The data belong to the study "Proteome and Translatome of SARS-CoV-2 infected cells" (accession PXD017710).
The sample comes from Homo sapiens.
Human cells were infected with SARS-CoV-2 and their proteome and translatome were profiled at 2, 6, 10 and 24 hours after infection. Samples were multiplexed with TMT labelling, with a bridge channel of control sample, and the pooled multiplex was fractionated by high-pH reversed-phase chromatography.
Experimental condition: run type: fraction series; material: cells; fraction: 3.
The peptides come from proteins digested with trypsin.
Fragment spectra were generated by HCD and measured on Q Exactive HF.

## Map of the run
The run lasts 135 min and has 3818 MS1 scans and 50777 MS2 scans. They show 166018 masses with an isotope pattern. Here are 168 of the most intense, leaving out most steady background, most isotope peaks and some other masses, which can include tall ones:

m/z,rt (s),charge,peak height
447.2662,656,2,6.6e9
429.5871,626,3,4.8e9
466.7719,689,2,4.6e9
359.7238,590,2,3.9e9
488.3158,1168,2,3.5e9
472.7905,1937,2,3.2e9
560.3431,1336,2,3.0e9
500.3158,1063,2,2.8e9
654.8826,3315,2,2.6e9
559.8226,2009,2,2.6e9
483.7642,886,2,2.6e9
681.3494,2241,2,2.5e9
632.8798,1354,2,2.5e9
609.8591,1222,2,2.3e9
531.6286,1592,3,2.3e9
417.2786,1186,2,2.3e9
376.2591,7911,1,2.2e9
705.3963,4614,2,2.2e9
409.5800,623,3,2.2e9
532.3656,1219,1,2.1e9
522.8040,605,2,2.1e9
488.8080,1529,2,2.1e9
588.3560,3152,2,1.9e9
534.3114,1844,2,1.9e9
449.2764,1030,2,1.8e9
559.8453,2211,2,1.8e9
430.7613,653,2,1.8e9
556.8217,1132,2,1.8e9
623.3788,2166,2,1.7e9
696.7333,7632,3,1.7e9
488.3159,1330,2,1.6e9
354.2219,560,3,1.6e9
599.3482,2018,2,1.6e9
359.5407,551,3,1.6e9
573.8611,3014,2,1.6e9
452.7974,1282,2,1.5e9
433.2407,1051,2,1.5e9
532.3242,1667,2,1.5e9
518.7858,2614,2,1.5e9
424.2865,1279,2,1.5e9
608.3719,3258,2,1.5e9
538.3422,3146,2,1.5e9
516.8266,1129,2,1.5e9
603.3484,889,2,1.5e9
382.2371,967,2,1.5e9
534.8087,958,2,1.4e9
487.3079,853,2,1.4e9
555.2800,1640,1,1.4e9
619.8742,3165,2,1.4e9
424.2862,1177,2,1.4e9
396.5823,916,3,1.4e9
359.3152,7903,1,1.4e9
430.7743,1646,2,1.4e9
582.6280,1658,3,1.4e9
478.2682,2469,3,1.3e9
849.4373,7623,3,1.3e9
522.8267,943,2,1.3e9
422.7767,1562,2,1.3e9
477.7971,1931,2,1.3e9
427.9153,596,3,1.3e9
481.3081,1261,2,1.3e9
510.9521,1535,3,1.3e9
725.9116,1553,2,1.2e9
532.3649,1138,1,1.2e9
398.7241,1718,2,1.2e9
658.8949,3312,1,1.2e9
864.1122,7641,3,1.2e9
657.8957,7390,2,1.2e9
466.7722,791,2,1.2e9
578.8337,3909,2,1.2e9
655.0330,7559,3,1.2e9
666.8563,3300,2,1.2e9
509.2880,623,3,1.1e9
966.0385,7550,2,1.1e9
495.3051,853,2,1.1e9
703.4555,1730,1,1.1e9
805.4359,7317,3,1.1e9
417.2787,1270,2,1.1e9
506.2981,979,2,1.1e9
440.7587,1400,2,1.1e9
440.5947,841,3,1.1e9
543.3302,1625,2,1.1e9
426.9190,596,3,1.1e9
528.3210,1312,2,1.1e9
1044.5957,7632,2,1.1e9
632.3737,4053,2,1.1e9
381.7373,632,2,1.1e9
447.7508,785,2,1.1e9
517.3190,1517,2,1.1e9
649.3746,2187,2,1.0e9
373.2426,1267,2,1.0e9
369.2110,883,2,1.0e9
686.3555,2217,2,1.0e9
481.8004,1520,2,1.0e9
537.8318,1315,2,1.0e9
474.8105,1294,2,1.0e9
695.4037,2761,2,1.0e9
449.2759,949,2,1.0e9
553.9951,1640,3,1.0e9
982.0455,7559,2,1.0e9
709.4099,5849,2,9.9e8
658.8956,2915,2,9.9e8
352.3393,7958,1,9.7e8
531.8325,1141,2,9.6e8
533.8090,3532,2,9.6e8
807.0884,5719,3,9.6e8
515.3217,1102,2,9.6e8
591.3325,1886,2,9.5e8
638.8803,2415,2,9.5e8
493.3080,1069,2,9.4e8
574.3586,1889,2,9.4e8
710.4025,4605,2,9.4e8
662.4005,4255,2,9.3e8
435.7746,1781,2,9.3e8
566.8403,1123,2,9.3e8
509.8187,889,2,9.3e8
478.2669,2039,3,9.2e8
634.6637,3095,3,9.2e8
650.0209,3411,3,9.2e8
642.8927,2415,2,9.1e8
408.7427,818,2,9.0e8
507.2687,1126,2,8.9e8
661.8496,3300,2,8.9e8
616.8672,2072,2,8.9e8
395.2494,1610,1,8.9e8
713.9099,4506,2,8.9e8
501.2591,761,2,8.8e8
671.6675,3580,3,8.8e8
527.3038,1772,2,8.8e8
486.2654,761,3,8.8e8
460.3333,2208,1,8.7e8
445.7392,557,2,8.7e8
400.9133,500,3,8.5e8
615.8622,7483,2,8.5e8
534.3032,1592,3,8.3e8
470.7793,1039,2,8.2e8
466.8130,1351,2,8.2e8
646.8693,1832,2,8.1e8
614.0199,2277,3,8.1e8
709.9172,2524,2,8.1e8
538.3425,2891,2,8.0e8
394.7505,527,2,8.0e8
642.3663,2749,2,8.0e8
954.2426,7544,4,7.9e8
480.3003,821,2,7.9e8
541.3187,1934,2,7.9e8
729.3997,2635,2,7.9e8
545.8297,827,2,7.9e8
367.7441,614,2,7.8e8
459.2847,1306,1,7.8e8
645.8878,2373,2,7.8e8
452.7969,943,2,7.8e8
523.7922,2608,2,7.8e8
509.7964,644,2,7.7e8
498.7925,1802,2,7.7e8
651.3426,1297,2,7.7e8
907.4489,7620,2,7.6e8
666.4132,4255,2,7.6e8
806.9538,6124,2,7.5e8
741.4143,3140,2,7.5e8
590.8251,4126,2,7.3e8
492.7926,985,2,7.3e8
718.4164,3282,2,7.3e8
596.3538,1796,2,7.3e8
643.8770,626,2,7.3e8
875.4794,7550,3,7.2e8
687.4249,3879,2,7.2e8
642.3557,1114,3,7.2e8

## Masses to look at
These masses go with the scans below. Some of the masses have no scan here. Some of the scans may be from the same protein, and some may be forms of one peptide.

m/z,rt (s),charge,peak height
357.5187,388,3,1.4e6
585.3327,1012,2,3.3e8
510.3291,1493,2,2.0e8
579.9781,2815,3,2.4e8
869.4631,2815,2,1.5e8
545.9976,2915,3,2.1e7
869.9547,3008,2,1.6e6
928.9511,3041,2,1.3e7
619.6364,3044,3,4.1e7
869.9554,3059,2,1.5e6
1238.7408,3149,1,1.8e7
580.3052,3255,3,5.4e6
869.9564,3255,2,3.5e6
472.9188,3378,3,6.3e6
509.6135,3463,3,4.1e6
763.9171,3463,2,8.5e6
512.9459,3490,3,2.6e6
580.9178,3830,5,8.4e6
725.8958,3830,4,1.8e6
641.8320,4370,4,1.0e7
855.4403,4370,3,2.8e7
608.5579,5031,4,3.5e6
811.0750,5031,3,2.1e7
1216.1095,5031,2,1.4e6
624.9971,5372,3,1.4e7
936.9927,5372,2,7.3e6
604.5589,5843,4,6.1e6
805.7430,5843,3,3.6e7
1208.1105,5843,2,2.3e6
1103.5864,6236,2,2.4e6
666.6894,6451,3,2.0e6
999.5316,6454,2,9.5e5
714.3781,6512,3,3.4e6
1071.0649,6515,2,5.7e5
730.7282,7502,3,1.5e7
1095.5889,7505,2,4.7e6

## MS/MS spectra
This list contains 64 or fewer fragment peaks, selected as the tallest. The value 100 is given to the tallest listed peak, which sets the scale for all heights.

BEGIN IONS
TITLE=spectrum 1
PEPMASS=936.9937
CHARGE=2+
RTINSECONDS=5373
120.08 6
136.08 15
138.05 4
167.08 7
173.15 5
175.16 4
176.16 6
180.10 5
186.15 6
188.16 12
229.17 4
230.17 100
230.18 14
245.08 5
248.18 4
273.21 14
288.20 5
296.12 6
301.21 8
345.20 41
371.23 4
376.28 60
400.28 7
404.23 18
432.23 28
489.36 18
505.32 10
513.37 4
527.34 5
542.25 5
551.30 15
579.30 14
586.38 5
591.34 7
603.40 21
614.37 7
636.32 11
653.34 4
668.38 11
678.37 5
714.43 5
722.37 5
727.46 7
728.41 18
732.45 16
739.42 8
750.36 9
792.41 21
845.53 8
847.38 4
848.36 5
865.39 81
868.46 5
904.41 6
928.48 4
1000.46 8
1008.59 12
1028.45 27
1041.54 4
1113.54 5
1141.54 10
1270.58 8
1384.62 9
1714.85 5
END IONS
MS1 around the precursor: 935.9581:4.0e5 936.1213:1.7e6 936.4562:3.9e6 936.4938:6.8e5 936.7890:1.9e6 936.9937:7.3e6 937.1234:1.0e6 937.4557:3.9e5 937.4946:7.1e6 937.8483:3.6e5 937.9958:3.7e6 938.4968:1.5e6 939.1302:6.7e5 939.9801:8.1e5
Candidates:
  [TMT6plex]-DSFGNDYIENLK[TMT6plex] | 99%
From: Ribokinase (RBKS, Q9H477)
Interpreted peaks: 120.08 -> imm(F), 136.08 -> imm(Y), 230.17 -> whole tag, 345.20 -> b(1), 376.28 -> y(1), 404.23 -> a(2), 432.23 -> b(2), 489.36 -> y(2), 551.30 -> a(3), 579.30 -> b(3), 586.38 -> y(3)-NH3, 603.40 -> y(3), 636.32 -> b(4), 714.43 -> y(4)-H2O, 722.37 -> a(5), 732.45 -> y(4), 750.36 -> b(5), 845.53 -> y(5), 847.38 -> b(6)-H2O, 848.36 -> b(6)-NH3, 865.39 -> b(6), 928.48 -> p-NH3++, 1000.46 -> a(7), 1008.59 -> y(6), 1028.45 -> b(7), 1113.54 -> a(8), 1141.54 -> b(8), 1270.58 -> b(9), 1384.62 -> b(10)
Likely also present: [TMT6plex]-M[Oxidation]TLSNPSELDELM[Oxidation]SEEAYEK[TMT6plex], charge 3, m/z 936.12; its peaks: 505.32 -> y(2), 591.34 -> b(3), 668.38 -> y(3), 678.37 -> b(4), 739.42 -> y(4), 792.41 -> b(5), 868.46 -> y(5)

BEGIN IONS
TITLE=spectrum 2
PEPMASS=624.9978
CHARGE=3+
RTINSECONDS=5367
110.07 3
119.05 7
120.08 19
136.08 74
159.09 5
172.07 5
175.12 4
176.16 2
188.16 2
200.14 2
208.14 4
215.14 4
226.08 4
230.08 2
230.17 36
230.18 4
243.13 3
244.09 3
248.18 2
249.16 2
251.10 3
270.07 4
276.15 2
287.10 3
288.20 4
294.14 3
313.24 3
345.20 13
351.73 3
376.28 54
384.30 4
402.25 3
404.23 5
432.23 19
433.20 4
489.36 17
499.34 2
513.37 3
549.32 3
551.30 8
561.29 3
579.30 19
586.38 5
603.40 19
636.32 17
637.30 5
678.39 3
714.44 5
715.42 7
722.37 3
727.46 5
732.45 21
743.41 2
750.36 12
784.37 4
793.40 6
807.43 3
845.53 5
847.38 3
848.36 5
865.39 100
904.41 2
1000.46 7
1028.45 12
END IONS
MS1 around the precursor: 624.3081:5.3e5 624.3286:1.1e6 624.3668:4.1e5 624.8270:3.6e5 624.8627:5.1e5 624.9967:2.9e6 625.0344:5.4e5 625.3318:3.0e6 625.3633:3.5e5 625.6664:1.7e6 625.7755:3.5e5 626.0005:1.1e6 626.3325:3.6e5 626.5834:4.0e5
Same neutral mass as scan 1, at another charge and at about the same time. Shared peaks include scan 1's b(5), b(6), b(7), y(1), y(2), y(3), y(4) and y(5).
Candidates:
  [TMT6plex]-DSFGNDYIENLK[TMT6plex] | 99%
From: Ribokinase (RBKS, Q9H477)
Interpreted peaks: 120.08 -> imm(F), 136.08 -> imm(Y), 172.07 -> internal GN, 215.14 -> internal IE-CO, 226.08 -> internal EN-H2O, 230.08 -> internal ND, 230.17 -> whole tag, 243.13 -> internal IE, 244.09 -> internal EN, 287.10 -> internal GND, 345.20 -> b(1), 376.28 -> y(1), 404.23 -> a(2), 432.23 -> b(2), 489.36 -> y(2), 551.30 -> a(3), 561.29 -> b(3)-H2O, 579.30 -> b(3), 586.38 -> y(3)-NH3, 603.40 -> y(3), 636.32 -> b(4), 714.44 -> y(4)-H2O, 715.42 -> y(4)-NH3, 722.37 -> a(5), 732.45 -> y(4), 750.36 -> b(5), 845.53 -> y(5), 847.38 -> b(6)-H2O, 848.36 -> b(6)-NH3, 865.39 -> b(6), 1000.46 -> a(7), 1028.45 -> b(7)

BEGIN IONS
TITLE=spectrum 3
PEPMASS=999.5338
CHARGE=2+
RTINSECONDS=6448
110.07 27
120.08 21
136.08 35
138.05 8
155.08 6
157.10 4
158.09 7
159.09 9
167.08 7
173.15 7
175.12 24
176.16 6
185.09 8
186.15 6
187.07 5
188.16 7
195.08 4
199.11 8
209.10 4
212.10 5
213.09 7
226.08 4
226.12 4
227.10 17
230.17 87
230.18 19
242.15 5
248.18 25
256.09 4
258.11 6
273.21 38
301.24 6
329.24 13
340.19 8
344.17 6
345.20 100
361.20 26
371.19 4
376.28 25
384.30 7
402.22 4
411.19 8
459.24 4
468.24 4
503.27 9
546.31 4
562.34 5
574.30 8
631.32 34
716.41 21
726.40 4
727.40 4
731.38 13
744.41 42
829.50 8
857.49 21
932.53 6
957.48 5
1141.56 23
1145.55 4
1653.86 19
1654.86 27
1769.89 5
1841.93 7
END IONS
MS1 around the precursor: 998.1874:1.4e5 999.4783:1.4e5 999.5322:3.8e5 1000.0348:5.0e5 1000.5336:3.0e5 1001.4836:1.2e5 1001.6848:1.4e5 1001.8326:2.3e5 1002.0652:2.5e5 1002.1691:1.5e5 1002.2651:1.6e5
Candidates:
  [TMT6plex]-N[Deamidated]GTAGLIPSPELQEWR | 99%
From: Peripheral plasma membrane protein CASK (CASK, O14936)
Interpreted peaks: 158.09 -> y(1)-NH3, 159.09 -> imm(W), 175.12 -> y(1), 230.17 -> whole tag, 242.15 -> internal AGL, 340.19 -> internal PEL, 344.17 -> y(2)-NH3, 345.20 -> b(1), 361.20 -> y(2), 371.19 -> internal ELQ, 402.22 -> b(2), 411.19 -> internal PSPE, 468.24 -> internal PELQ, 503.27 -> b(3), 546.31 -> a(4), 574.30 -> b(4), 631.32 -> b(5), 716.41 -> a(6), 726.40 -> b(6)-H2O, 731.38 -> y(5), 744.41 -> b(6), 829.50 -> a(7), 857.49 -> b(7), 957.48 -> y(7), 1141.56 -> y(9), 1653.86 -> y(15), 1654.86 -> y(15) 13C

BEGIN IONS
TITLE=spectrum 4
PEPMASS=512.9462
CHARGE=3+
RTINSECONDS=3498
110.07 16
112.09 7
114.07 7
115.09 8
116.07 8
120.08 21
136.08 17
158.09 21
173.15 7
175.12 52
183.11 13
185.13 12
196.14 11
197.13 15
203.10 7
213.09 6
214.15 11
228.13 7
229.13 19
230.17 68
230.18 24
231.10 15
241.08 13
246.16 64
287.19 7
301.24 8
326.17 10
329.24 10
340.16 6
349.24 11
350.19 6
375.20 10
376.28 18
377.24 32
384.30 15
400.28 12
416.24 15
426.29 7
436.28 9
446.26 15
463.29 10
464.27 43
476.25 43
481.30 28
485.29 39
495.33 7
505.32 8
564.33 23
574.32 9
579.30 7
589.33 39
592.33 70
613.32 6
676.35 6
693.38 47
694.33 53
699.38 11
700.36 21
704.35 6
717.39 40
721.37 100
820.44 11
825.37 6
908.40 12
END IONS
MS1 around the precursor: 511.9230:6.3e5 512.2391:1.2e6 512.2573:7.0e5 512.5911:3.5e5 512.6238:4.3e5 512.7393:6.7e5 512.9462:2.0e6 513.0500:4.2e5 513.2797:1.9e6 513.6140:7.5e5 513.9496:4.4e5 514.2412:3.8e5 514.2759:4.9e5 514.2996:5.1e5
Candidates:
  [TMT6plex]-FSQEVQITEAR | 99%
From: Ribonucleoside-diphosphate reductase subunit M2 (RRM2, P31350)
Interpreted peaks: 112.09 -> imm(R-NH3), 120.08 -> imm(F), 158.09 -> y(1)-NH3, 175.12 -> y(1), 203.10 -> internal TE-CO, 213.09 -> internal TE-H2O, 228.13 -> internal VQ, 229.13 -> y(2)-NH3, 230.17 -> whole tag, 231.10 -> internal TE, 246.16 -> y(2), 349.24 -> a(1), 350.19 -> y(6)-H2O++, 375.20 -> y(3), 377.24 -> b(1), 436.28 -> a(2), 446.26 -> b(2)-H2O, 464.27 -> b(2), 476.25 -> y(4), 564.33 -> a(3), 574.32 -> b(3)-H2O, 589.33 -> y(5), 592.33 -> b(3), 693.38 -> a(4), 699.38 -> y(6)-H2O, 700.36 -> y(6)-NH3, 704.35 -> b(4)-NH3, 717.39 -> y(6), 721.37 -> b(4), 820.44 -> b(5)

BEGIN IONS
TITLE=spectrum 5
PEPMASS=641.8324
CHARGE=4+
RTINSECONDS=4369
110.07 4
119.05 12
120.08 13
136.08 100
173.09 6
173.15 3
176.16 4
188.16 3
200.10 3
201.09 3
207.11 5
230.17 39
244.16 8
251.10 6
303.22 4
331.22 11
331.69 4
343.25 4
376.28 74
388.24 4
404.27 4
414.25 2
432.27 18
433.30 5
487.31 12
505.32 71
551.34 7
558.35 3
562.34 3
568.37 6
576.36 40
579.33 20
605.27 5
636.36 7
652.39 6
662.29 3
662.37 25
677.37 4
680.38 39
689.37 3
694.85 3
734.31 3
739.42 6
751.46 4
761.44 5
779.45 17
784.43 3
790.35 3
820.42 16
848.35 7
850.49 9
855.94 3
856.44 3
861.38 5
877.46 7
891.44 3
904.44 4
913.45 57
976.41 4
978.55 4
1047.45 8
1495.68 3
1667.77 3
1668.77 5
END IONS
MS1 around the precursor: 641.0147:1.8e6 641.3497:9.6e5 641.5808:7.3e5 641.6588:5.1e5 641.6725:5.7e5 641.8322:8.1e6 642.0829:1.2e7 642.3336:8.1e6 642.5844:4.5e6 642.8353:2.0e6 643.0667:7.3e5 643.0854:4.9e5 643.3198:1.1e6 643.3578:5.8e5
Candidates:
  [TMT6plex]-TTFTVAQNERFDADYAEK[TMT6plex] | 99%
From: Sulfotransferase 1A3 (SULT1A3, P0DMM9) (or a close relative)
Interpreted peaks: 120.08 -> imm(F), 136.08 -> imm(Y), 173.09 -> internal AE-CO, 200.10 -> internal AQ, 201.09 -> internal AE, 230.17 -> whole tag, 244.16 -> y(2)-H2O++, 303.22 -> a(1), 331.22 -> b(1), 376.28 -> y(1), 404.27 -> a(2), 414.25 -> b(2)-H2O, 432.27 -> b(2), 487.31 -> y(2)-H2O, 505.32 -> y(2), 551.34 -> a(3), 558.35 -> y(3)-H2O, 576.36 -> y(3), 579.33 -> b(3), 652.39 -> a(4), 662.37 -> b(4)-H2O, 680.38 -> b(4), 689.37 -> b(10)++, 739.42 -> y(4), 751.46 -> a(5), 761.44 -> b(5)-H2O, 779.45 -> b(5), 820.42 -> b(12)++, 850.49 -> b(6), 855.94 -> b(13)++, 856.44 -> b(13)++ 13C, 904.44 -> b(14)-H2O++, 913.45 -> b(14)++, 978.55 -> b(7)

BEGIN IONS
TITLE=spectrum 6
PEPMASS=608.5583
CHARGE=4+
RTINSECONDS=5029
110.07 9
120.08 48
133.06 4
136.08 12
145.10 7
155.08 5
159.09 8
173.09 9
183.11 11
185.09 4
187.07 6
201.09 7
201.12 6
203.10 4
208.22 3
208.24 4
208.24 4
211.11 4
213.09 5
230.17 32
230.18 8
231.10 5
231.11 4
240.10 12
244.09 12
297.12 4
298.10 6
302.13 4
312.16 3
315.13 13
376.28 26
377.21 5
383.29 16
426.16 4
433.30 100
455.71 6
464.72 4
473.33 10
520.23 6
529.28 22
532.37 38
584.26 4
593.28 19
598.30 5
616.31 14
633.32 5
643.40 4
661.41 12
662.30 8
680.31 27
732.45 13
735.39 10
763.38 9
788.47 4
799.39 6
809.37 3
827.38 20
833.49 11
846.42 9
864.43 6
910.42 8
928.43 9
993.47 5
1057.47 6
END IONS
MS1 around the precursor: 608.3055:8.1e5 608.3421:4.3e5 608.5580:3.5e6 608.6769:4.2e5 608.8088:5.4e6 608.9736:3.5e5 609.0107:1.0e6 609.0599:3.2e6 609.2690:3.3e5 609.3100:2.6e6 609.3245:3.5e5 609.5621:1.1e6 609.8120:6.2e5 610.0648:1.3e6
Candidates:
  [TMT6plex]-M[Oxidation]TDSFTEQADQVTAEVGK[TMT6plex] | 99%
From: Dihydropteridine reductase (QDPR, P09417)
Interpreted peaks: 120.08 -> imm(F), 145.10 -> internal TA-CO, 155.08 -> internal TA-H2O, 173.09 -> internal TA, 183.11 -> internal VT-H2O, 187.07 -> internal AD, 201.09 -> internal AE, 201.12 -> internal VT, 203.10 -> internal TE-CO, 213.09 -> internal TE-H2O, 230.17 -> whole tag, 231.10 -> internal TE, 244.09 -> internal DQ, 302.13 -> internal TAE, 315.13 -> internal QAD, 376.28 -> y(1), 377.21 -> b(1), 433.30 -> y(2), 529.28 -> b(3)-CH4SO, 532.37 -> y(3), 593.28 -> b(3), 616.31 -> b(4)-CH4SO, 643.40 -> y(4)-H2O, 661.41 -> y(4), 662.30 -> b(4)-H2O, 680.31 -> b(4), 732.45 -> y(5), 763.38 -> b(5)-CH4SO, 799.39 -> a(5), 809.37 -> b(5)-H2O, 827.38 -> b(5), 833.49 -> y(6), 864.43 -> b(6)-CH4SO, 910.42 -> b(6)-H2O, 928.43 -> b(6), 993.47 -> b(7)-CH4SO, 1057.47 -> b(7)

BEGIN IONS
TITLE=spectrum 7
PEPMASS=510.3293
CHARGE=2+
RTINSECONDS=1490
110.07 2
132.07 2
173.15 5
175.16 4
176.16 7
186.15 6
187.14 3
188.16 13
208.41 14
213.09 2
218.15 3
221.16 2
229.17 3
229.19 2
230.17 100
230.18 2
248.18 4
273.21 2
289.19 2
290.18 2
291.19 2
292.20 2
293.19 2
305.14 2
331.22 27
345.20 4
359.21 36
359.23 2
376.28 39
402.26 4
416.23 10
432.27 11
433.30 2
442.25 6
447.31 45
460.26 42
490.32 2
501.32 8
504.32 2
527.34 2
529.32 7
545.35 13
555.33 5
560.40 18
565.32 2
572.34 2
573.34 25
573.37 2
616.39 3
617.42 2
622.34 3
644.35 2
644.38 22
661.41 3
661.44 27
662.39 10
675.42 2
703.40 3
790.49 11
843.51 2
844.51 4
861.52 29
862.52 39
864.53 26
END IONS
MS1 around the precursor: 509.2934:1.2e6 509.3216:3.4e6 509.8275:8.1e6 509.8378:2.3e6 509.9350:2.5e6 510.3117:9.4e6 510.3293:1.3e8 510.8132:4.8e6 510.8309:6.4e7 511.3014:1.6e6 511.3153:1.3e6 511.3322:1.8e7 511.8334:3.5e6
Candidates: no peptide assigned

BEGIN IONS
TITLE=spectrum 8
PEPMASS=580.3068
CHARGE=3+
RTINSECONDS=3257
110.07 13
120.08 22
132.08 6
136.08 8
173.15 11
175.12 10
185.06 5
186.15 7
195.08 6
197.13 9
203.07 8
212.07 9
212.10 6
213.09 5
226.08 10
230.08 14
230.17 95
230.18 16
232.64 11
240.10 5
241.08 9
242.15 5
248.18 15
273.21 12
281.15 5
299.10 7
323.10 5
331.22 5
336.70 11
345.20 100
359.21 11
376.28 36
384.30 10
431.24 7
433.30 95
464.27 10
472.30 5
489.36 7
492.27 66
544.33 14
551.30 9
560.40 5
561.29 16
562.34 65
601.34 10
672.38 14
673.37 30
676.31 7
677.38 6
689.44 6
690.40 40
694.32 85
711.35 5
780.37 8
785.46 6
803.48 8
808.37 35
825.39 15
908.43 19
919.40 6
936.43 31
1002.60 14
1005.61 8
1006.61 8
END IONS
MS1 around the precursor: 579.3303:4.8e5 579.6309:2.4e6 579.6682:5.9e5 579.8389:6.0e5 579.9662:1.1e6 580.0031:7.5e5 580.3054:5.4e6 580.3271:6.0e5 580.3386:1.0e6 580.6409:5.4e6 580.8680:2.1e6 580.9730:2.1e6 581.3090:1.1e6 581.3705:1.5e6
Candidates:
  [TMT6plex]-N[Deamidated]FSDNQLQEGK[TMT6plex] | 99%
From: Transgelin-2 (TAGLN2, P37802)
Interpreted peaks: 120.08 -> imm(F), 185.06 -> internal SD-H2O, 203.07 -> internal SD, 230.08 -> internal DN, 230.17 -> whole tag, 242.15 -> internal QL, 336.70 -> y(4)-H2O++, 345.20 -> b(1), 376.28 -> y(1), 433.30 -> y(2), 464.27 -> a(2), 492.27 -> b(2), 544.33 -> y(3)-H2O, 551.30 -> a(3), 561.29 -> b(3)-H2O, 562.34 -> y(3), 673.37 -> y(4)-NH3, 676.31 -> b(4)-H2O, 690.40 -> y(4), 694.32 -> b(4), 780.37 -> a(5), 803.48 -> y(5), 808.37 -> b(5), 908.43 -> a(6), 919.40 -> b(6)-NH3, 936.43 -> b(6)

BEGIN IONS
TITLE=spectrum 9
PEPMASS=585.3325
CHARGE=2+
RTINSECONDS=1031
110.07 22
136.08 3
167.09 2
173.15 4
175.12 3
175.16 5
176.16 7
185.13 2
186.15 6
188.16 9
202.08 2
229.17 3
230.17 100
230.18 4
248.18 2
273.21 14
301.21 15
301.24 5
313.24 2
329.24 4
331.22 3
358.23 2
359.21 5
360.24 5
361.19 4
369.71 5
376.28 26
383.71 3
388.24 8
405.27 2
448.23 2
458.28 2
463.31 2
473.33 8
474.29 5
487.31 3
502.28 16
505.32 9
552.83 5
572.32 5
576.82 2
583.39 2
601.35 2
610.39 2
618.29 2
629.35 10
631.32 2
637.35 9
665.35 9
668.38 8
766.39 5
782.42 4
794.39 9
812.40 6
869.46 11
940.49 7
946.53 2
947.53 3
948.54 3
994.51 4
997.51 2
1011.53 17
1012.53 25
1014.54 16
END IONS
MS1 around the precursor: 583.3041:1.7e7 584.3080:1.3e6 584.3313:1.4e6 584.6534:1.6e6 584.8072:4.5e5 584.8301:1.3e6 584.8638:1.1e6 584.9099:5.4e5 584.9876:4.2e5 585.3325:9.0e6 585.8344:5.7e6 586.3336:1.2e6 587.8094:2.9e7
Candidates: unassigned

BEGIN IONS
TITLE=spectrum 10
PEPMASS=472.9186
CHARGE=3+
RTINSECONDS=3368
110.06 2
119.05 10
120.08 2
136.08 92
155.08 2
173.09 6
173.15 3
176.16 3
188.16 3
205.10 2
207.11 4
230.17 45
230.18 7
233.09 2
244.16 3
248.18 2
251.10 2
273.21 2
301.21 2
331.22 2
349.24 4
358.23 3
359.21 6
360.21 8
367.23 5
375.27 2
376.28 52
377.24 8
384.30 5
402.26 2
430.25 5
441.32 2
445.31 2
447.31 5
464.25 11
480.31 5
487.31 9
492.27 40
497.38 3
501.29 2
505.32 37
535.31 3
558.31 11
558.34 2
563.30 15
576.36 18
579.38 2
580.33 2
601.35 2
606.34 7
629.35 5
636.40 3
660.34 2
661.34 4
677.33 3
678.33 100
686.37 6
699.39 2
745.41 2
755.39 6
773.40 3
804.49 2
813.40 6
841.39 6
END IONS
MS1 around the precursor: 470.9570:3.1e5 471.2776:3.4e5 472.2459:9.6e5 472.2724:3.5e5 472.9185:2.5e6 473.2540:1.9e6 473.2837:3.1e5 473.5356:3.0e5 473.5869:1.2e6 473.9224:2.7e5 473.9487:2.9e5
Compared with scan 5, this peptide measures about 1147.57 Da lighter. Recurring here: scan 5's y(1), y(2) and y(3).
Candidates:
  [TMT6plex]-FDADYAEK[TMT6plex] | 99%
From: Sulfotransferase 1A3 (SULT1A3, P0DMM9) (or a close relative)
Interpreted peaks: 120.08 -> imm(F), 136.08 -> imm(Y), 230.17 -> whole tag, 244.16 -> y(2)-H2O++, 349.24 -> a(1), 376.28 -> y(1), 377.24 -> b(1), 487.31 -> y(2)-H2O, 492.27 -> b(2), 505.32 -> y(2), 535.31 -> a(3), 558.34 -> y(3)-H2O, 563.30 -> b(3), 576.36 -> y(3), 678.33 -> b(4), 813.40 -> a(5), 841.39 -> b(5)

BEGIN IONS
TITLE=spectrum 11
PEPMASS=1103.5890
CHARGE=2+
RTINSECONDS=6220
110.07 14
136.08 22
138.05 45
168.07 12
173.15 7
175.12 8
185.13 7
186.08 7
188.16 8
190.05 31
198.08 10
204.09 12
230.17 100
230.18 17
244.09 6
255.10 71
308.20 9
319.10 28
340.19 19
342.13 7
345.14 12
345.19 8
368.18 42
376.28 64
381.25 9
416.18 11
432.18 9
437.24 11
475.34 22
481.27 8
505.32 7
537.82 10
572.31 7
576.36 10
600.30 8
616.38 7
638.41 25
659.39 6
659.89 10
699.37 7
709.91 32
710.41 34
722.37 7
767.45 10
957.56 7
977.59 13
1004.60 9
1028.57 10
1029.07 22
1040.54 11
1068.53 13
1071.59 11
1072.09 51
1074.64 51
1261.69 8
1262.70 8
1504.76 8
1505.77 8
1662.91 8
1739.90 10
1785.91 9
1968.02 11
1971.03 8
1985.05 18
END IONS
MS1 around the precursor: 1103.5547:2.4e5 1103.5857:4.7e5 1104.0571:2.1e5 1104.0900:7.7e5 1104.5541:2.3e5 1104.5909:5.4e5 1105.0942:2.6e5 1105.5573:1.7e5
Candidates:
  [Acetyl]-M[Oxidation]ELIQDTSRPPLEYVK[TMT6plex] | 99%
From: Sulfotransferase 1A3 (SULT1A3, P0DMM9) (or a close relative)
Interpreted peaks: 136.08 -> imm(Y), 190.05 -> b(1), 230.17 -> whole tag, 255.10 -> b(2)-CH4SO, 308.20 -> internal PPL, 319.10 -> b(2), 340.19 -> internal PLE, 345.19 -> internal TSR, 368.18 -> b(3)-CH4SO, 376.28 -> y(1), 432.18 -> b(3), 437.24 -> internal PPLE, 475.34 -> y(2), 481.27 -> b(4)-CH4SO, 600.30 -> internal PPLEY, 638.41 -> y(3), 659.39 -> y(9)++, 659.89 -> y(9)++ 13C, 699.37 -> internal PPLEYV, 709.91 -> y(10)++, 710.41 -> y(10)++ 13C, 767.45 -> y(4), 977.59 -> y(6), 1068.53 -> b(9)-CH4SO, 1071.59 -> p-CH4SO++, 1074.64 -> y(7), 1504.76 -> b(13)-CH4SO, 1505.77 -> b(13)-CH4SO 13C

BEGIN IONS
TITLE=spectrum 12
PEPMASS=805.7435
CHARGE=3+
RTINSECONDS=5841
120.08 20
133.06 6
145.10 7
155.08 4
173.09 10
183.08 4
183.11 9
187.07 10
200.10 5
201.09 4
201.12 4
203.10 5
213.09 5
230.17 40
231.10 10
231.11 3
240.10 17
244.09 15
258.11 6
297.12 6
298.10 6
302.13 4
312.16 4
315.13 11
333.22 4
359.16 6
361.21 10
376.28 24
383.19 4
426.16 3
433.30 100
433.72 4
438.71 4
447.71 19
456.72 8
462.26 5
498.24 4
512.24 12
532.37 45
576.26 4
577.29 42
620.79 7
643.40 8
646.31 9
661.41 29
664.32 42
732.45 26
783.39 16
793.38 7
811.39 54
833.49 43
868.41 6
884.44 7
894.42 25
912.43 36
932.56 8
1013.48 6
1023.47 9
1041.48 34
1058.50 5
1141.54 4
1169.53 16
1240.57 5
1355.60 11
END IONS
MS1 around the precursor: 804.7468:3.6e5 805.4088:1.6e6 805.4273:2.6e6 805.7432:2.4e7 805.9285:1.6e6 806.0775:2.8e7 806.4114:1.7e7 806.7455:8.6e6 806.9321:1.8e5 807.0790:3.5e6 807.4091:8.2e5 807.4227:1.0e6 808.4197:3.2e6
Relative to scan 6, the neutral mass is about 16.00 Da lighter. The peaks in common include that scan's y(1), y(2), y(3), y(4), y(5) and y(6). Shifted by that mass: scan 6's b(1) to 361.21, b(3) to 577.29, b(4) to 664.32, b(5) to 811.39, b(6) to 912.43.
Candidates:
  [TMT6plex]-MTDSFTEQADQVTAEVGK[TMT6plex] | 99%
From: Dihydropteridine reductase (QDPR, P09417)
Interpreted peaks: 120.08 -> imm(F), 145.10 -> internal TA-CO, 155.08 -> internal TA-H2O, 173.09 -> internal TA, 183.08 -> internal AE-H2O, 183.11 -> internal VT-H2O, 187.07 -> internal AD, 200.10 -> internal QA, 201.09 -> internal AE, 201.12 -> internal VT, 203.10 -> internal TE-CO, 213.09 -> internal TE-H2O, 230.17 -> whole tag, 231.10 -> internal TE, 240.10 -> internal EQ-H2O, 244.09 -> internal DQ, 258.11 -> internal EQ, 302.13 -> internal TAE, 315.13 -> internal QAD, 333.22 -> a(1), 359.16 -> internal TEQ, 361.21 -> b(1), 376.28 -> y(1), 433.30 -> y(2), 462.26 -> b(2), 532.37 -> y(3), 577.29 -> b(3), 643.40 -> y(4)-H2O, 646.31 -> b(4)-H2O, 661.41 -> y(4), 664.32 -> b(4), 732.45 -> y(5), 783.39 -> a(5), 793.38 -> b(5)-H2O, 811.39 -> b(5), 833.49 -> y(6), 884.44 -> a(6), 894.42 -> b(6)-H2O, 912.43 -> b(6), 932.56 -> y(7), 1013.48 -> a(7), 1023.47 -> b(7)-H2O, 1041.48 -> b(7), 1141.54 -> a(8), 1169.53 -> b(8), 1240.57 -> b(9), 1355.60 -> b(10)

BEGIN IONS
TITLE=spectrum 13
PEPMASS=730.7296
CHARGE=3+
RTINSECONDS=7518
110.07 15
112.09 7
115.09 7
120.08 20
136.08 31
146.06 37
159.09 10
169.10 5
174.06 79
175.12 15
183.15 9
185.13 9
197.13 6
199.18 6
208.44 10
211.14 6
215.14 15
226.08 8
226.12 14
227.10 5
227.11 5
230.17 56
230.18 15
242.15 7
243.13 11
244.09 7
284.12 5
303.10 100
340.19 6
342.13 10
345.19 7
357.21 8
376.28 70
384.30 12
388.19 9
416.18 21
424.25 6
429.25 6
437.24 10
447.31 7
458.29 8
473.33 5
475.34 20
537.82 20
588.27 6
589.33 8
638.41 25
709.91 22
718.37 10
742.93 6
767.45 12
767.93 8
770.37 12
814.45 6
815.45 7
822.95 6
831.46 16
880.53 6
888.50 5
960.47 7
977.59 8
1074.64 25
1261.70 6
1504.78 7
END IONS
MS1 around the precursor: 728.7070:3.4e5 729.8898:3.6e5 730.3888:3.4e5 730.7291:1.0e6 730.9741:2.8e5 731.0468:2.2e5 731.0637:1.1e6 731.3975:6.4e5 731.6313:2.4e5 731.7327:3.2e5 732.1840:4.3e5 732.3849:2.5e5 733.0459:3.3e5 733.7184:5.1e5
Compared with scan 11, this peptide measures about 16.00 Da lighter. Shared peaks include that scan's y(1), y(2), y(3), y(4), y(6), y(7) and y(10)++. Shifted by that mass: scan 11's b(1) to 174.06, b(2) to 303.10, b(3) to 416.18.
Candidates:
  [Acetyl]-MELIQDTSRPPLEYVK[TMT6plex] | 99%
From: Sulfotransferase 1A3 (SULT1A3, P0DMM9) (or a close relative)
Interpreted peaks: 112.09 -> imm(R-NH3), 136.08 -> imm(Y), 146.06 -> a(1), 174.06 -> b(1), 183.15 -> internal PL-CO, 211.14 -> internal PL, 215.14 -> internal EL-CO, 230.17 -> whole tag, 242.15 -> internal IQ, 243.13 -> internal EL, 244.09 -> internal QD, 303.10 -> b(2), 340.19 -> internal PLE, 345.19 -> internal TSR, 376.28 -> y(1), 388.19 -> a(3), 416.18 -> b(3), 437.24 -> internal PPLE, 475.34 -> y(2), 537.82 -> y(7)++, 638.41 -> y(3), 709.91 -> y(10)++, 767.45 -> y(4), 822.95 -> y(12)-NH3++, 831.46 -> y(12)++, 880.53 -> y(5), 977.59 -> y(6), 1074.64 -> y(7)

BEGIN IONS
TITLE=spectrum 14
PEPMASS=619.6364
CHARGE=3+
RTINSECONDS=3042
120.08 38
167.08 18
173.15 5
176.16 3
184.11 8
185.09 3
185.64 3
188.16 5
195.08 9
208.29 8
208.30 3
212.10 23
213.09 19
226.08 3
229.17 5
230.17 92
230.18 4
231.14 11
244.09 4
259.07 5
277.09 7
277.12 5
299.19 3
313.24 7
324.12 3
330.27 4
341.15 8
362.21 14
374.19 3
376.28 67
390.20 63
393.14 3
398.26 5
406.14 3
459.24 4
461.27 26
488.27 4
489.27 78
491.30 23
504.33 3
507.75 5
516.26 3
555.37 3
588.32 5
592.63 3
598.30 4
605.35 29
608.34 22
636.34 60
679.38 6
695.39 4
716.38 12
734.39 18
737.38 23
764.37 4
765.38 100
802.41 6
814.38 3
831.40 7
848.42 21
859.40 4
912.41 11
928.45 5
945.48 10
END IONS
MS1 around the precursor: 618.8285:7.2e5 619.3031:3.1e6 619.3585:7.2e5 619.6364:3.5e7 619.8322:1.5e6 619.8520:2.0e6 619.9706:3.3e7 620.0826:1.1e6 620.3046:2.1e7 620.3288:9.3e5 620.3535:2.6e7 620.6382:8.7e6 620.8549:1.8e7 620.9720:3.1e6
Candidates:
  [TMT6plex]-C[Carbamidomethyl]VFEM[Oxidation]PNENDK[TMT6plex] | 99%
From: Vesicle-associated membrane protein-associated protein A (VAPA, Q9P0L0)
Interpreted peaks: 120.08 -> imm(F), 184.11 -> internal PN-CO, 212.10 -> internal PN, 226.08 -> internal NE-H2O, 230.17 -> whole tag, 244.09 -> internal NE, 259.07 -> internal EM[Oxidation]-H2O, 277.09 -> internal EM[Oxidation], 277.12 -> internal FE, 341.15 -> internal PNE, 362.21 -> a(1), 376.28 -> y(1), 390.20 -> b(1), 461.27 -> a(2), 489.27 -> b(2), 491.30 -> y(2), 588.32 -> y(3)-NH3, 598.30 -> p-CH4SO+++, 605.35 -> y(3), 608.34 -> a(3), 636.34 -> b(3), 716.38 -> y(4)-H2O, 734.39 -> y(4), 737.38 -> a(4), 765.38 -> b(4), 831.40 -> y(5)-NH3, 848.42 -> b(5)-CH4SO, 912.41 -> b(5), 928.45 -> y(6)-NH3, 945.48 -> y(6)

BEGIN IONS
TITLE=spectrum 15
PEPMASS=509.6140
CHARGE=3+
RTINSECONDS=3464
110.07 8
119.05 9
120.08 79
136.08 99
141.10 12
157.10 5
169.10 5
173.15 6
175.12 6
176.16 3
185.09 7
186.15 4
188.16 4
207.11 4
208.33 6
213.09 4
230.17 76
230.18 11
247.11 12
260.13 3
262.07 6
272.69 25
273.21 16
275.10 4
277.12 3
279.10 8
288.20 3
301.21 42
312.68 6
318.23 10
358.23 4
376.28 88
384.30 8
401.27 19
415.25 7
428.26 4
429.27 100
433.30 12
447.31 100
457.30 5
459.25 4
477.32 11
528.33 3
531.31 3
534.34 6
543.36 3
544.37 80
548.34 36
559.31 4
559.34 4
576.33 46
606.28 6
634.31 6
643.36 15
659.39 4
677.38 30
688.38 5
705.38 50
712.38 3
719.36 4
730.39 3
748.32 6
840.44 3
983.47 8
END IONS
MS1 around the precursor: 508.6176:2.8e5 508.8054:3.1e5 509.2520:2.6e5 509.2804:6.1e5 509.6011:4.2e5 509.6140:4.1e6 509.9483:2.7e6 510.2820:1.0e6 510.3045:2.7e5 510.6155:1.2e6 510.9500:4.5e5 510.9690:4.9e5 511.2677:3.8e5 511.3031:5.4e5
Candidates:
  [TMT6plex]-AQFEYDPAK[TMT6plex] | 99%
From: Peripheral plasma membrane protein CASK (CASK, O14936)
Interpreted peaks: 120.08 -> imm(F), 136.08 -> imm(Y), 141.10 -> internal PA-CO, 169.10 -> internal PA, 185.09 -> internal DP-CO, 213.09 -> internal DP, 230.17 -> whole tag, 272.69 -> y(3)++, 273.21 -> a(1), 277.12 -> internal FE, 279.10 -> internal YD, 301.21 -> b(1), 376.28 -> y(1), 401.27 -> a(2), 429.27 -> b(2), 447.31 -> y(2), 544.37 -> y(3), 548.34 -> a(3), 559.31 -> b(3)-NH3, 576.33 -> b(3), 659.39 -> y(4), 677.38 -> a(4), 705.38 -> b(4), 983.47 -> b(6)

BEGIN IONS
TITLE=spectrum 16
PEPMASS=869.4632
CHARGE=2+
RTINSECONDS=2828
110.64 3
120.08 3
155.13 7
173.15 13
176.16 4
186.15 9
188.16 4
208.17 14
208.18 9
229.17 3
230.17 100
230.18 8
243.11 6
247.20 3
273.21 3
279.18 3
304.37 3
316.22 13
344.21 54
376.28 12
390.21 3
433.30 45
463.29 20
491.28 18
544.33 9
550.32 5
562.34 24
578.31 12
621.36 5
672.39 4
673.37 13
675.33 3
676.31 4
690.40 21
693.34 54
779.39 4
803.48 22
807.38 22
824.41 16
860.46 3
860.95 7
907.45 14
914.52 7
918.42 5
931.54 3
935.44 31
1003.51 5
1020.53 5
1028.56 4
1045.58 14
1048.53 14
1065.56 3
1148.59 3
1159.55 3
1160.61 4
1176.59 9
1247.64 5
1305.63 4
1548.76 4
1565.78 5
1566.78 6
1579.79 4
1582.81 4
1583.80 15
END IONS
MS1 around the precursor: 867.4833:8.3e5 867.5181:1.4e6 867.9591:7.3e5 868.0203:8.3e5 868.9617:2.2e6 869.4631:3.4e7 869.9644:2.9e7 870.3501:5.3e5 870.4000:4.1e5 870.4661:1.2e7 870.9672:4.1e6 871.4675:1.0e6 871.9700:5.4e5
Against scan 8, the neutral mass is about 0.99 Da lighter. The peaks in common include scan 8's y(1), y(2), y(3), y(4) and y(5). Moved by the same mass: scan 8's b(1) to 344.21, b(2) to 491.28, b(4) to 693.34, b(5) to 807.38, b(6) to 935.44.
Candidates:
  [TMT6plex]-NFSDNQLQEGK[TMT6plex] | 99%
From: Transgelin-2 (TAGLN2, P37802)
Interpreted peaks: 120.08 -> imm(F), 230.17 -> whole tag, 243.11 -> internal NQ, 316.22 -> a(1), 344.21 -> b(1), 376.28 -> y(1), 433.30 -> y(2), 463.29 -> a(2), 491.28 -> b(2), 544.33 -> y(3)-H2O, 550.32 -> a(3), 562.34 -> y(3), 578.31 -> b(3), 672.39 -> y(4)-H2O, 673.37 -> y(4)-NH3, 675.33 -> b(4)-H2O, 676.31 -> b(4)-NH3, 690.40 -> y(4), 693.34 -> b(4), 779.39 -> a(5), 803.48 -> y(5), 807.38 -> b(5), 860.46 -> p-H2O++, 860.95 -> p-NH3++, 907.45 -> a(6), 914.52 -> y(6)-NH3, 918.42 -> b(6)-NH3, 931.54 -> y(6), 935.44 -> b(6), 1020.53 -> a(7), 1028.56 -> y(7)-NH3, 1045.58 -> y(7), 1048.53 -> b(7), 1148.59 -> a(8), 1159.55 -> b(8)-NH3, 1160.61 -> y(8), 1176.59 -> b(8), 1247.64 -> y(9), 1305.63 -> b(9)

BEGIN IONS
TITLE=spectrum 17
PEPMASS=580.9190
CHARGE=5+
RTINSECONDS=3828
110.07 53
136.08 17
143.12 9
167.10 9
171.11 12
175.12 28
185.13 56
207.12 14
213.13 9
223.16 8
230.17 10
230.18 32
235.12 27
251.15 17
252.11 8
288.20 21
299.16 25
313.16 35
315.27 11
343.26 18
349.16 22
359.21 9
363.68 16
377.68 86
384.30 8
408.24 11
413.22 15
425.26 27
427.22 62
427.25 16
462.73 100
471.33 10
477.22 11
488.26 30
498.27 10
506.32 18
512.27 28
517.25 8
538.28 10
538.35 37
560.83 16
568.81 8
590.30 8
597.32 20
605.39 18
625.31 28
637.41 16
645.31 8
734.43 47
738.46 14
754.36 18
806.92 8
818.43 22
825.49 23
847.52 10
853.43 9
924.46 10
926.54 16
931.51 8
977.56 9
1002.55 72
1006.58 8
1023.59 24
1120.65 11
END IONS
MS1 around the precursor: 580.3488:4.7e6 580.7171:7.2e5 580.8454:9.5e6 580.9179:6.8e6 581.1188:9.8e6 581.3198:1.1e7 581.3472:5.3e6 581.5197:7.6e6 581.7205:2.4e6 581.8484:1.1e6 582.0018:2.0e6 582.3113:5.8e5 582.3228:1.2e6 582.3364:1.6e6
Candidates:
  [TMT6plex]-EEHEVAVLGAPHNPAPPTSTVIHIR | 99%
From: Interferon-induced transmembrane protein 3 (IFITM3, Q01628)
Interpreted peaks: 110.07 -> imm(H), 143.12 -> internal VA-CO, 171.11 -> internal VA, 175.12 -> y(1), 207.12 -> internal PH-CO, 213.13 -> y(3)++, 223.16 -> internal IH-CO, 230.17 -> whole tag, 235.12 -> internal PH, 251.15 -> internal IH, 252.11 -> internal HN, 288.20 -> y(2), 313.16 -> b(3)++, 349.16 -> internal PHN, 359.21 -> b(1), 377.68 -> b(4)++, 408.24 -> y(3)-NH3, 425.26 -> y(3), 427.22 -> b(5)++, 462.73 -> b(6)++, 488.26 -> b(2), 512.27 -> b(7)++, 517.25 -> internal PHNPA, 538.28 -> b(13)+++, 538.35 -> y(4), 560.83 -> y(10)++, 568.81 -> b(8)++, 597.32 -> b(9)++, 625.31 -> b(3), 637.41 -> y(5), 738.46 -> y(6), 754.36 -> b(4), 806.92 -> b(13)++, 825.49 -> y(7), 853.43 -> b(5), 924.46 -> b(6), 926.54 -> y(8), 1006.58 -> y(9)-NH3, 1023.59 -> y(9), 1120.65 -> y(10)

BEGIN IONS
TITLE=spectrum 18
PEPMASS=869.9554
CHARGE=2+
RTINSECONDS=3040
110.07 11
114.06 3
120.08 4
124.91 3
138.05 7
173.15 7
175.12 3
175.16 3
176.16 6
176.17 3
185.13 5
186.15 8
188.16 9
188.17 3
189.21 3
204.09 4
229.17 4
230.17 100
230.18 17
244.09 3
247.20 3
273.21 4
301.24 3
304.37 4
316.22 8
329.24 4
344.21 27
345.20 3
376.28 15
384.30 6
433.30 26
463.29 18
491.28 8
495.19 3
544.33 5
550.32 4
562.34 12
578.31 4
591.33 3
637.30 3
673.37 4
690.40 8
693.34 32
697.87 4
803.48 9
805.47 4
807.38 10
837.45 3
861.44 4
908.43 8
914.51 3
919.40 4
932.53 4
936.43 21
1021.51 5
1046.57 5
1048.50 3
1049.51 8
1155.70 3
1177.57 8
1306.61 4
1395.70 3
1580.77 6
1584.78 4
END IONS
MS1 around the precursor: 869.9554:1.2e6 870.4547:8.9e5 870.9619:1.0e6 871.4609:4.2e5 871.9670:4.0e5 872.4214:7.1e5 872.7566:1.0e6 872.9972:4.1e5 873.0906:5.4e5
The same neutral mass as scan 8, in a different charge state, but 4 min earlier. A modification may sit on another residue here, which would move the fragments between the two sites. Recurring here: that scan's b(6), y(1), y(2), y(3), y(4) and y(5).
Candidates:
  [TMT6plex]-NFSDNQ[Deamidated]LQEGK[TMT6plex] | 99%
From: Transgelin-2 (TAGLN2, P37802)
Interpreted peaks: 120.08 -> imm(F), 230.17 -> whole tag, 244.09 -> internal NQ[Deamidated], 316.22 -> a(1), 344.21 -> b(1), 376.28 -> y(1), 433.30 -> y(2), 463.29 -> a(2), 491.28 -> b(2), 544.33 -> y(3)-H2O, 550.32 -> a(3), 562.34 -> y(3), 578.31 -> b(3), 673.37 -> y(4)-NH3, 690.40 -> y(4), 693.34 -> b(4), 803.48 -> y(5), 807.38 -> b(5), 861.44 -> p-NH3++, 908.43 -> a(6), 914.51 -> y(6)-H2O, 919.40 -> b(6)-NH3, 932.53 -> y(6), 936.43 -> b(6), 1021.51 -> a(7), 1046.57 -> y(7), 1049.51 -> b(7), 1177.57 -> b(8), 1306.61 -> b(9), 1395.70 -> y(10)

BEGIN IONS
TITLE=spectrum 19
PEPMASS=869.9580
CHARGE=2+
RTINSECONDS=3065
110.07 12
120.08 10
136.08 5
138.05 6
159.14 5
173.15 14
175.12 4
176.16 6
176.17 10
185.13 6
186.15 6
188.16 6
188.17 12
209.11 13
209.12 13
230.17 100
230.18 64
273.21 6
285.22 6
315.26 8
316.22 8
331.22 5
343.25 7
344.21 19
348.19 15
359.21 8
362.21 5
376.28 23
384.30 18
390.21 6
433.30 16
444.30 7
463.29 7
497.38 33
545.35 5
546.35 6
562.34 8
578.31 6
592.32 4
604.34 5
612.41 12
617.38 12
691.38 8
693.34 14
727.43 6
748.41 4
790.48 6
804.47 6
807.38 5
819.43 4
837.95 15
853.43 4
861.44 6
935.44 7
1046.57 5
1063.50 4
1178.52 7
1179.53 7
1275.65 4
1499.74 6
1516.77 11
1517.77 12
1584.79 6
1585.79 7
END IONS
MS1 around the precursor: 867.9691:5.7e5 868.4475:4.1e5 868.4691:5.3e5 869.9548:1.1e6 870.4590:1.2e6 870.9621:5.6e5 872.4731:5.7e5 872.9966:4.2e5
The same neutral mass as scan 8, at another charge, but 3 min earlier. A modification may sit on another residue here, which would move the fragments between the two sites. Recurring here: that scan's y(1), y(2) and y(3).
Candidates:
  [TMT6plex]-NFSDNQLQ[Deamidated]EGK[TMT6plex] | 99%
From: Transgelin-2 (TAGLN2, P37802)
Interpreted peaks: 120.08 -> imm(F), 230.17 -> whole tag, 316.22 -> a(1), 344.21 -> b(1), 376.28 -> y(1), 433.30 -> y(2), 463.29 -> a(2), 562.34 -> y(3), 578.31 -> b(3), 691.38 -> y(4), 693.34 -> b(4), 804.47 -> y(5), 807.38 -> b(5), 861.44 -> p-NH3++, 935.44 -> b(6), 1046.57 -> y(7)

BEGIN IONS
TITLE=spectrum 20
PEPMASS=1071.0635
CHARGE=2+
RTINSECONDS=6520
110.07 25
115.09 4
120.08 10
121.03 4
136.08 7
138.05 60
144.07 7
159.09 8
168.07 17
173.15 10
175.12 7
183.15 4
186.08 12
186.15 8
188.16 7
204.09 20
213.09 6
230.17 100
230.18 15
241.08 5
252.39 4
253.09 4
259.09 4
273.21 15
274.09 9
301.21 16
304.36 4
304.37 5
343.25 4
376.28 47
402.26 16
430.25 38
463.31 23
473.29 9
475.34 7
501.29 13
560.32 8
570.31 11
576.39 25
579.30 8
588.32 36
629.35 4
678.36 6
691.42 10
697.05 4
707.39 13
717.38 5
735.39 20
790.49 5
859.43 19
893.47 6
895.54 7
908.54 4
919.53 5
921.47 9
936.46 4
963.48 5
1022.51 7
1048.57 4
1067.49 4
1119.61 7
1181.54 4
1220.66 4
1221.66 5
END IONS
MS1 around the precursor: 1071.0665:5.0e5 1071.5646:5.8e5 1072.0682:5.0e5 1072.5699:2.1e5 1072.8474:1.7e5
Candidates:
  [TMT6plex]-AEASFWTAEEVDLSK[TMT6plex] | 99%
From: Ribonucleoside-diphosphate reductase subunit M2 (RRM2, P31350)
Interpreted peaks: 120.08 -> imm(F), 159.09 -> imm(W), 230.17 -> whole tag, 241.08 -> internal EE-H2O, 259.09 -> internal EE, 273.21 -> a(1), 301.21 -> b(1), 376.28 -> y(1), 402.26 -> a(2), 430.25 -> b(2), 463.31 -> y(2), 473.29 -> a(3), 501.29 -> b(3), 560.32 -> a(4), 570.31 -> b(4)-H2O, 576.39 -> y(3), 588.32 -> b(4), 691.42 -> y(4), 707.39 -> a(5), 717.38 -> b(5)-H2O, 735.39 -> b(5), 790.49 -> y(5), 893.47 -> a(6), 919.53 -> y(6), 921.47 -> b(6), 1022.51 -> b(7), 1048.57 -> y(7), 1119.61 -> y(8), 1220.66 -> y(9), 1221.66 -> y(9) 13C

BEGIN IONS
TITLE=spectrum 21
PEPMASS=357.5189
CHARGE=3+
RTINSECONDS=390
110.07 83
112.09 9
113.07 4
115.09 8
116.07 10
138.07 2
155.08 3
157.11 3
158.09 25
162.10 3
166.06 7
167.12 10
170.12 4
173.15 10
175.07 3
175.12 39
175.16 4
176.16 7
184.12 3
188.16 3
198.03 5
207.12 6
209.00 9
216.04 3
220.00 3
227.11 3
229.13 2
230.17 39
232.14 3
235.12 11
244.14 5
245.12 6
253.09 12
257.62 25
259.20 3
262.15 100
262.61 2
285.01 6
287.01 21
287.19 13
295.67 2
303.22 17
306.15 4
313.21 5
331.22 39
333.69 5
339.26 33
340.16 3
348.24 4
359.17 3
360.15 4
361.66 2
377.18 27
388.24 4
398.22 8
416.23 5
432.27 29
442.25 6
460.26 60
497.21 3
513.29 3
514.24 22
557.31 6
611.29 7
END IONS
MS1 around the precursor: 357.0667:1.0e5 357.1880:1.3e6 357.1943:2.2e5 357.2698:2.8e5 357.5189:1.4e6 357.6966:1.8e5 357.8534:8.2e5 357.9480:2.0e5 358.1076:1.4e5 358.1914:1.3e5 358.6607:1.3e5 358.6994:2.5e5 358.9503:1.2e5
Candidates:
  [TMT6plex]-TEPHDSR | 99%
From: Semaphorin-3B (SEMA3B, Q13214)
Interpreted peaks: 110.07 -> imm(H), 112.09 -> imm(R-NH3), 157.11 -> y(1)-H2O, 158.09 -> y(1)-NH3, 175.12 -> y(1), 207.12 -> internal PH-CO, 230.17 -> whole tag, 235.12 -> internal PH, 244.14 -> y(2)-H2O, 245.12 -> y(2)-NH3, 253.09 -> internal HD, 257.62 -> y(4)++, 262.15 -> y(2), 303.22 -> a(1), 306.15 -> y(5)++, 331.22 -> b(1), 359.17 -> y(3)-H2O, 360.15 -> y(3)-NH3, 361.66 -> y(6)-H2O++, 377.18 -> y(3), 432.27 -> a(2), 442.25 -> b(2)-H2O, 460.26 -> b(2), 497.21 -> y(4)-NH3, 514.24 -> y(4), 557.31 -> b(3), 611.29 -> y(5)

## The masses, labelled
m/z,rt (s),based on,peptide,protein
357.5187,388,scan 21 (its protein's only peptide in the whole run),[TMT6plex]-TEPHDSR,SEMA3B (rests on one peptide)
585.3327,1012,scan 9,unlabelled,-
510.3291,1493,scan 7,unlabelled,-
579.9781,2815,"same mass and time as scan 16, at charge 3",[TMT6plex]-NFSDNQLQEGK[TMT6plex],TAGLN2
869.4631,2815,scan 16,[TMT6plex]-NFSDNQLQEGK[TMT6plex],TAGLN2
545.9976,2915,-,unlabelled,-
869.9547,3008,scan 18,[TMT6plex]-NFSDNQ[Deamidated]LQEGK[TMT6plex],TAGLN2
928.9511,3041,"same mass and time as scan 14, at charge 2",[TMT6plex]-C[Carbamidomethyl]VFEM[Oxidation]PNENDK[TMT6plex],VAPA
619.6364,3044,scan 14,[TMT6plex]-C[Carbamidomethyl]VFEM[Oxidation]PNENDK[TMT6plex],VAPA
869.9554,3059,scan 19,[TMT6plex]-NFSDNQLQ[Deamidated]EGK[TMT6plex],TAGLN2
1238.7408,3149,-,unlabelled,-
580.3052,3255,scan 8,[TMT6plex]-N[Deamidated]FSDNQLQEGK[TMT6plex],TAGLN2
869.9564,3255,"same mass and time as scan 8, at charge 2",[TMT6plex]-N[Deamidated]FSDNQLQEGK[TMT6plex],TAGLN2
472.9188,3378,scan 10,[TMT6plex]-FDADYAEK[TMT6plex],SULT1A3 (or a close relative)
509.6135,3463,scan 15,[TMT6plex]-AQFEYDPAK[TMT6plex],CASK
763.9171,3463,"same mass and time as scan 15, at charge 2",[TMT6plex]-AQFEYDPAK[TMT6plex],CASK
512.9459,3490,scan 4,[TMT6plex]-FSQEVQITEAR,RRM2
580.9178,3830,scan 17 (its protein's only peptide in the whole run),[TMT6plex]-EEHEVAVLGAPHNPAPPTSTVIHIR,IFITM3 (rests on one peptide)
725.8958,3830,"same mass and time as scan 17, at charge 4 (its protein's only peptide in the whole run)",[TMT6plex]-EEHEVAVLGAPHNPAPPTSTVIHIR,IFITM3 (rests on one peptide)
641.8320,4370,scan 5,[TMT6plex]-TTFTVAQNERFDADYAEK[TMT6plex],SULT1A3 (or a close relative)
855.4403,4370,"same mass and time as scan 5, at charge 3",[TMT6plex]-TTFTVAQNERFDADYAEK[TMT6plex],SULT1A3 (or a close relative)
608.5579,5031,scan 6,[TMT6plex]-M[Oxidation]TDSFTEQADQVTAEVGK[TMT6plex],QDPR
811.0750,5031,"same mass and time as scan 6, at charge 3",[TMT6plex]-M[Oxidation]TDSFTEQADQVTAEVGK[TMT6plex],QDPR
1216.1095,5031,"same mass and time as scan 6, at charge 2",[TMT6plex]-M[Oxidation]TDSFTEQADQVTAEVGK[TMT6plex],QDPR
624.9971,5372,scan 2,[TMT6plex]-DSFGNDYIENLK[TMT6plex],RBKS
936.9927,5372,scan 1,[TMT6plex]-DSFGNDYIENLK[TMT6plex],RBKS
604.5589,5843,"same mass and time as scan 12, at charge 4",[TMT6plex]-MTDSFTEQADQVTAEVGK[TMT6plex],QDPR
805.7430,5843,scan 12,[TMT6plex]-MTDSFTEQADQVTAEVGK[TMT6plex],QDPR
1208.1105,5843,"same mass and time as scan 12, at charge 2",[TMT6plex]-MTDSFTEQADQVTAEVGK[TMT6plex],QDPR
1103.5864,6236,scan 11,[Acetyl]-M[Oxidation]ELIQDTSRPPLEYVK[TMT6plex],SULT1A3 (or a close relative)
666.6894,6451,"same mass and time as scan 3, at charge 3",[TMT6plex]-N[Deamidated]GTAGLIPSPELQEWR,CASK
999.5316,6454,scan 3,[TMT6plex]-N[Deamidated]GTAGLIPSPELQEWR,CASK
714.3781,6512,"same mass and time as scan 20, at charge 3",[TMT6plex]-AEASFWTAEEVDLSK[TMT6plex],RRM2
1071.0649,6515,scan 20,[TMT6plex]-AEASFWTAEEVDLSK[TMT6plex],RRM2
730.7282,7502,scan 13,[Acetyl]-MELIQDTSRPPLEYVK[TMT6plex],SULT1A3 (or a close relative)
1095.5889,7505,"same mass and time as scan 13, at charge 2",[Acetyl]-MELIQDTSRPPLEYVK[TMT6plex],SULT1A3 (or a close relative)

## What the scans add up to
- Scans 3 and 15: 2 peptides of Peripheral plasma membrane protein CASK (CASK, O14936). These scans cover residues 619-627 and 666-681 of its 926 residues.
- Scans 4 and 20: 2 peptides of Ribonucleoside-diphosphate reductase subunit M2 (RRM2, P31350). These scans cover residues 97-111 and 149-159 of its 389 residues.
- Scans 5, 10, 11 and 13: 3 peptides of Sulfotransferase 1A3 (SULT1A3, P0DMM9). These scans cover residues 1-16 and 266-283 of its 295 residues. Each could also come from a close relative.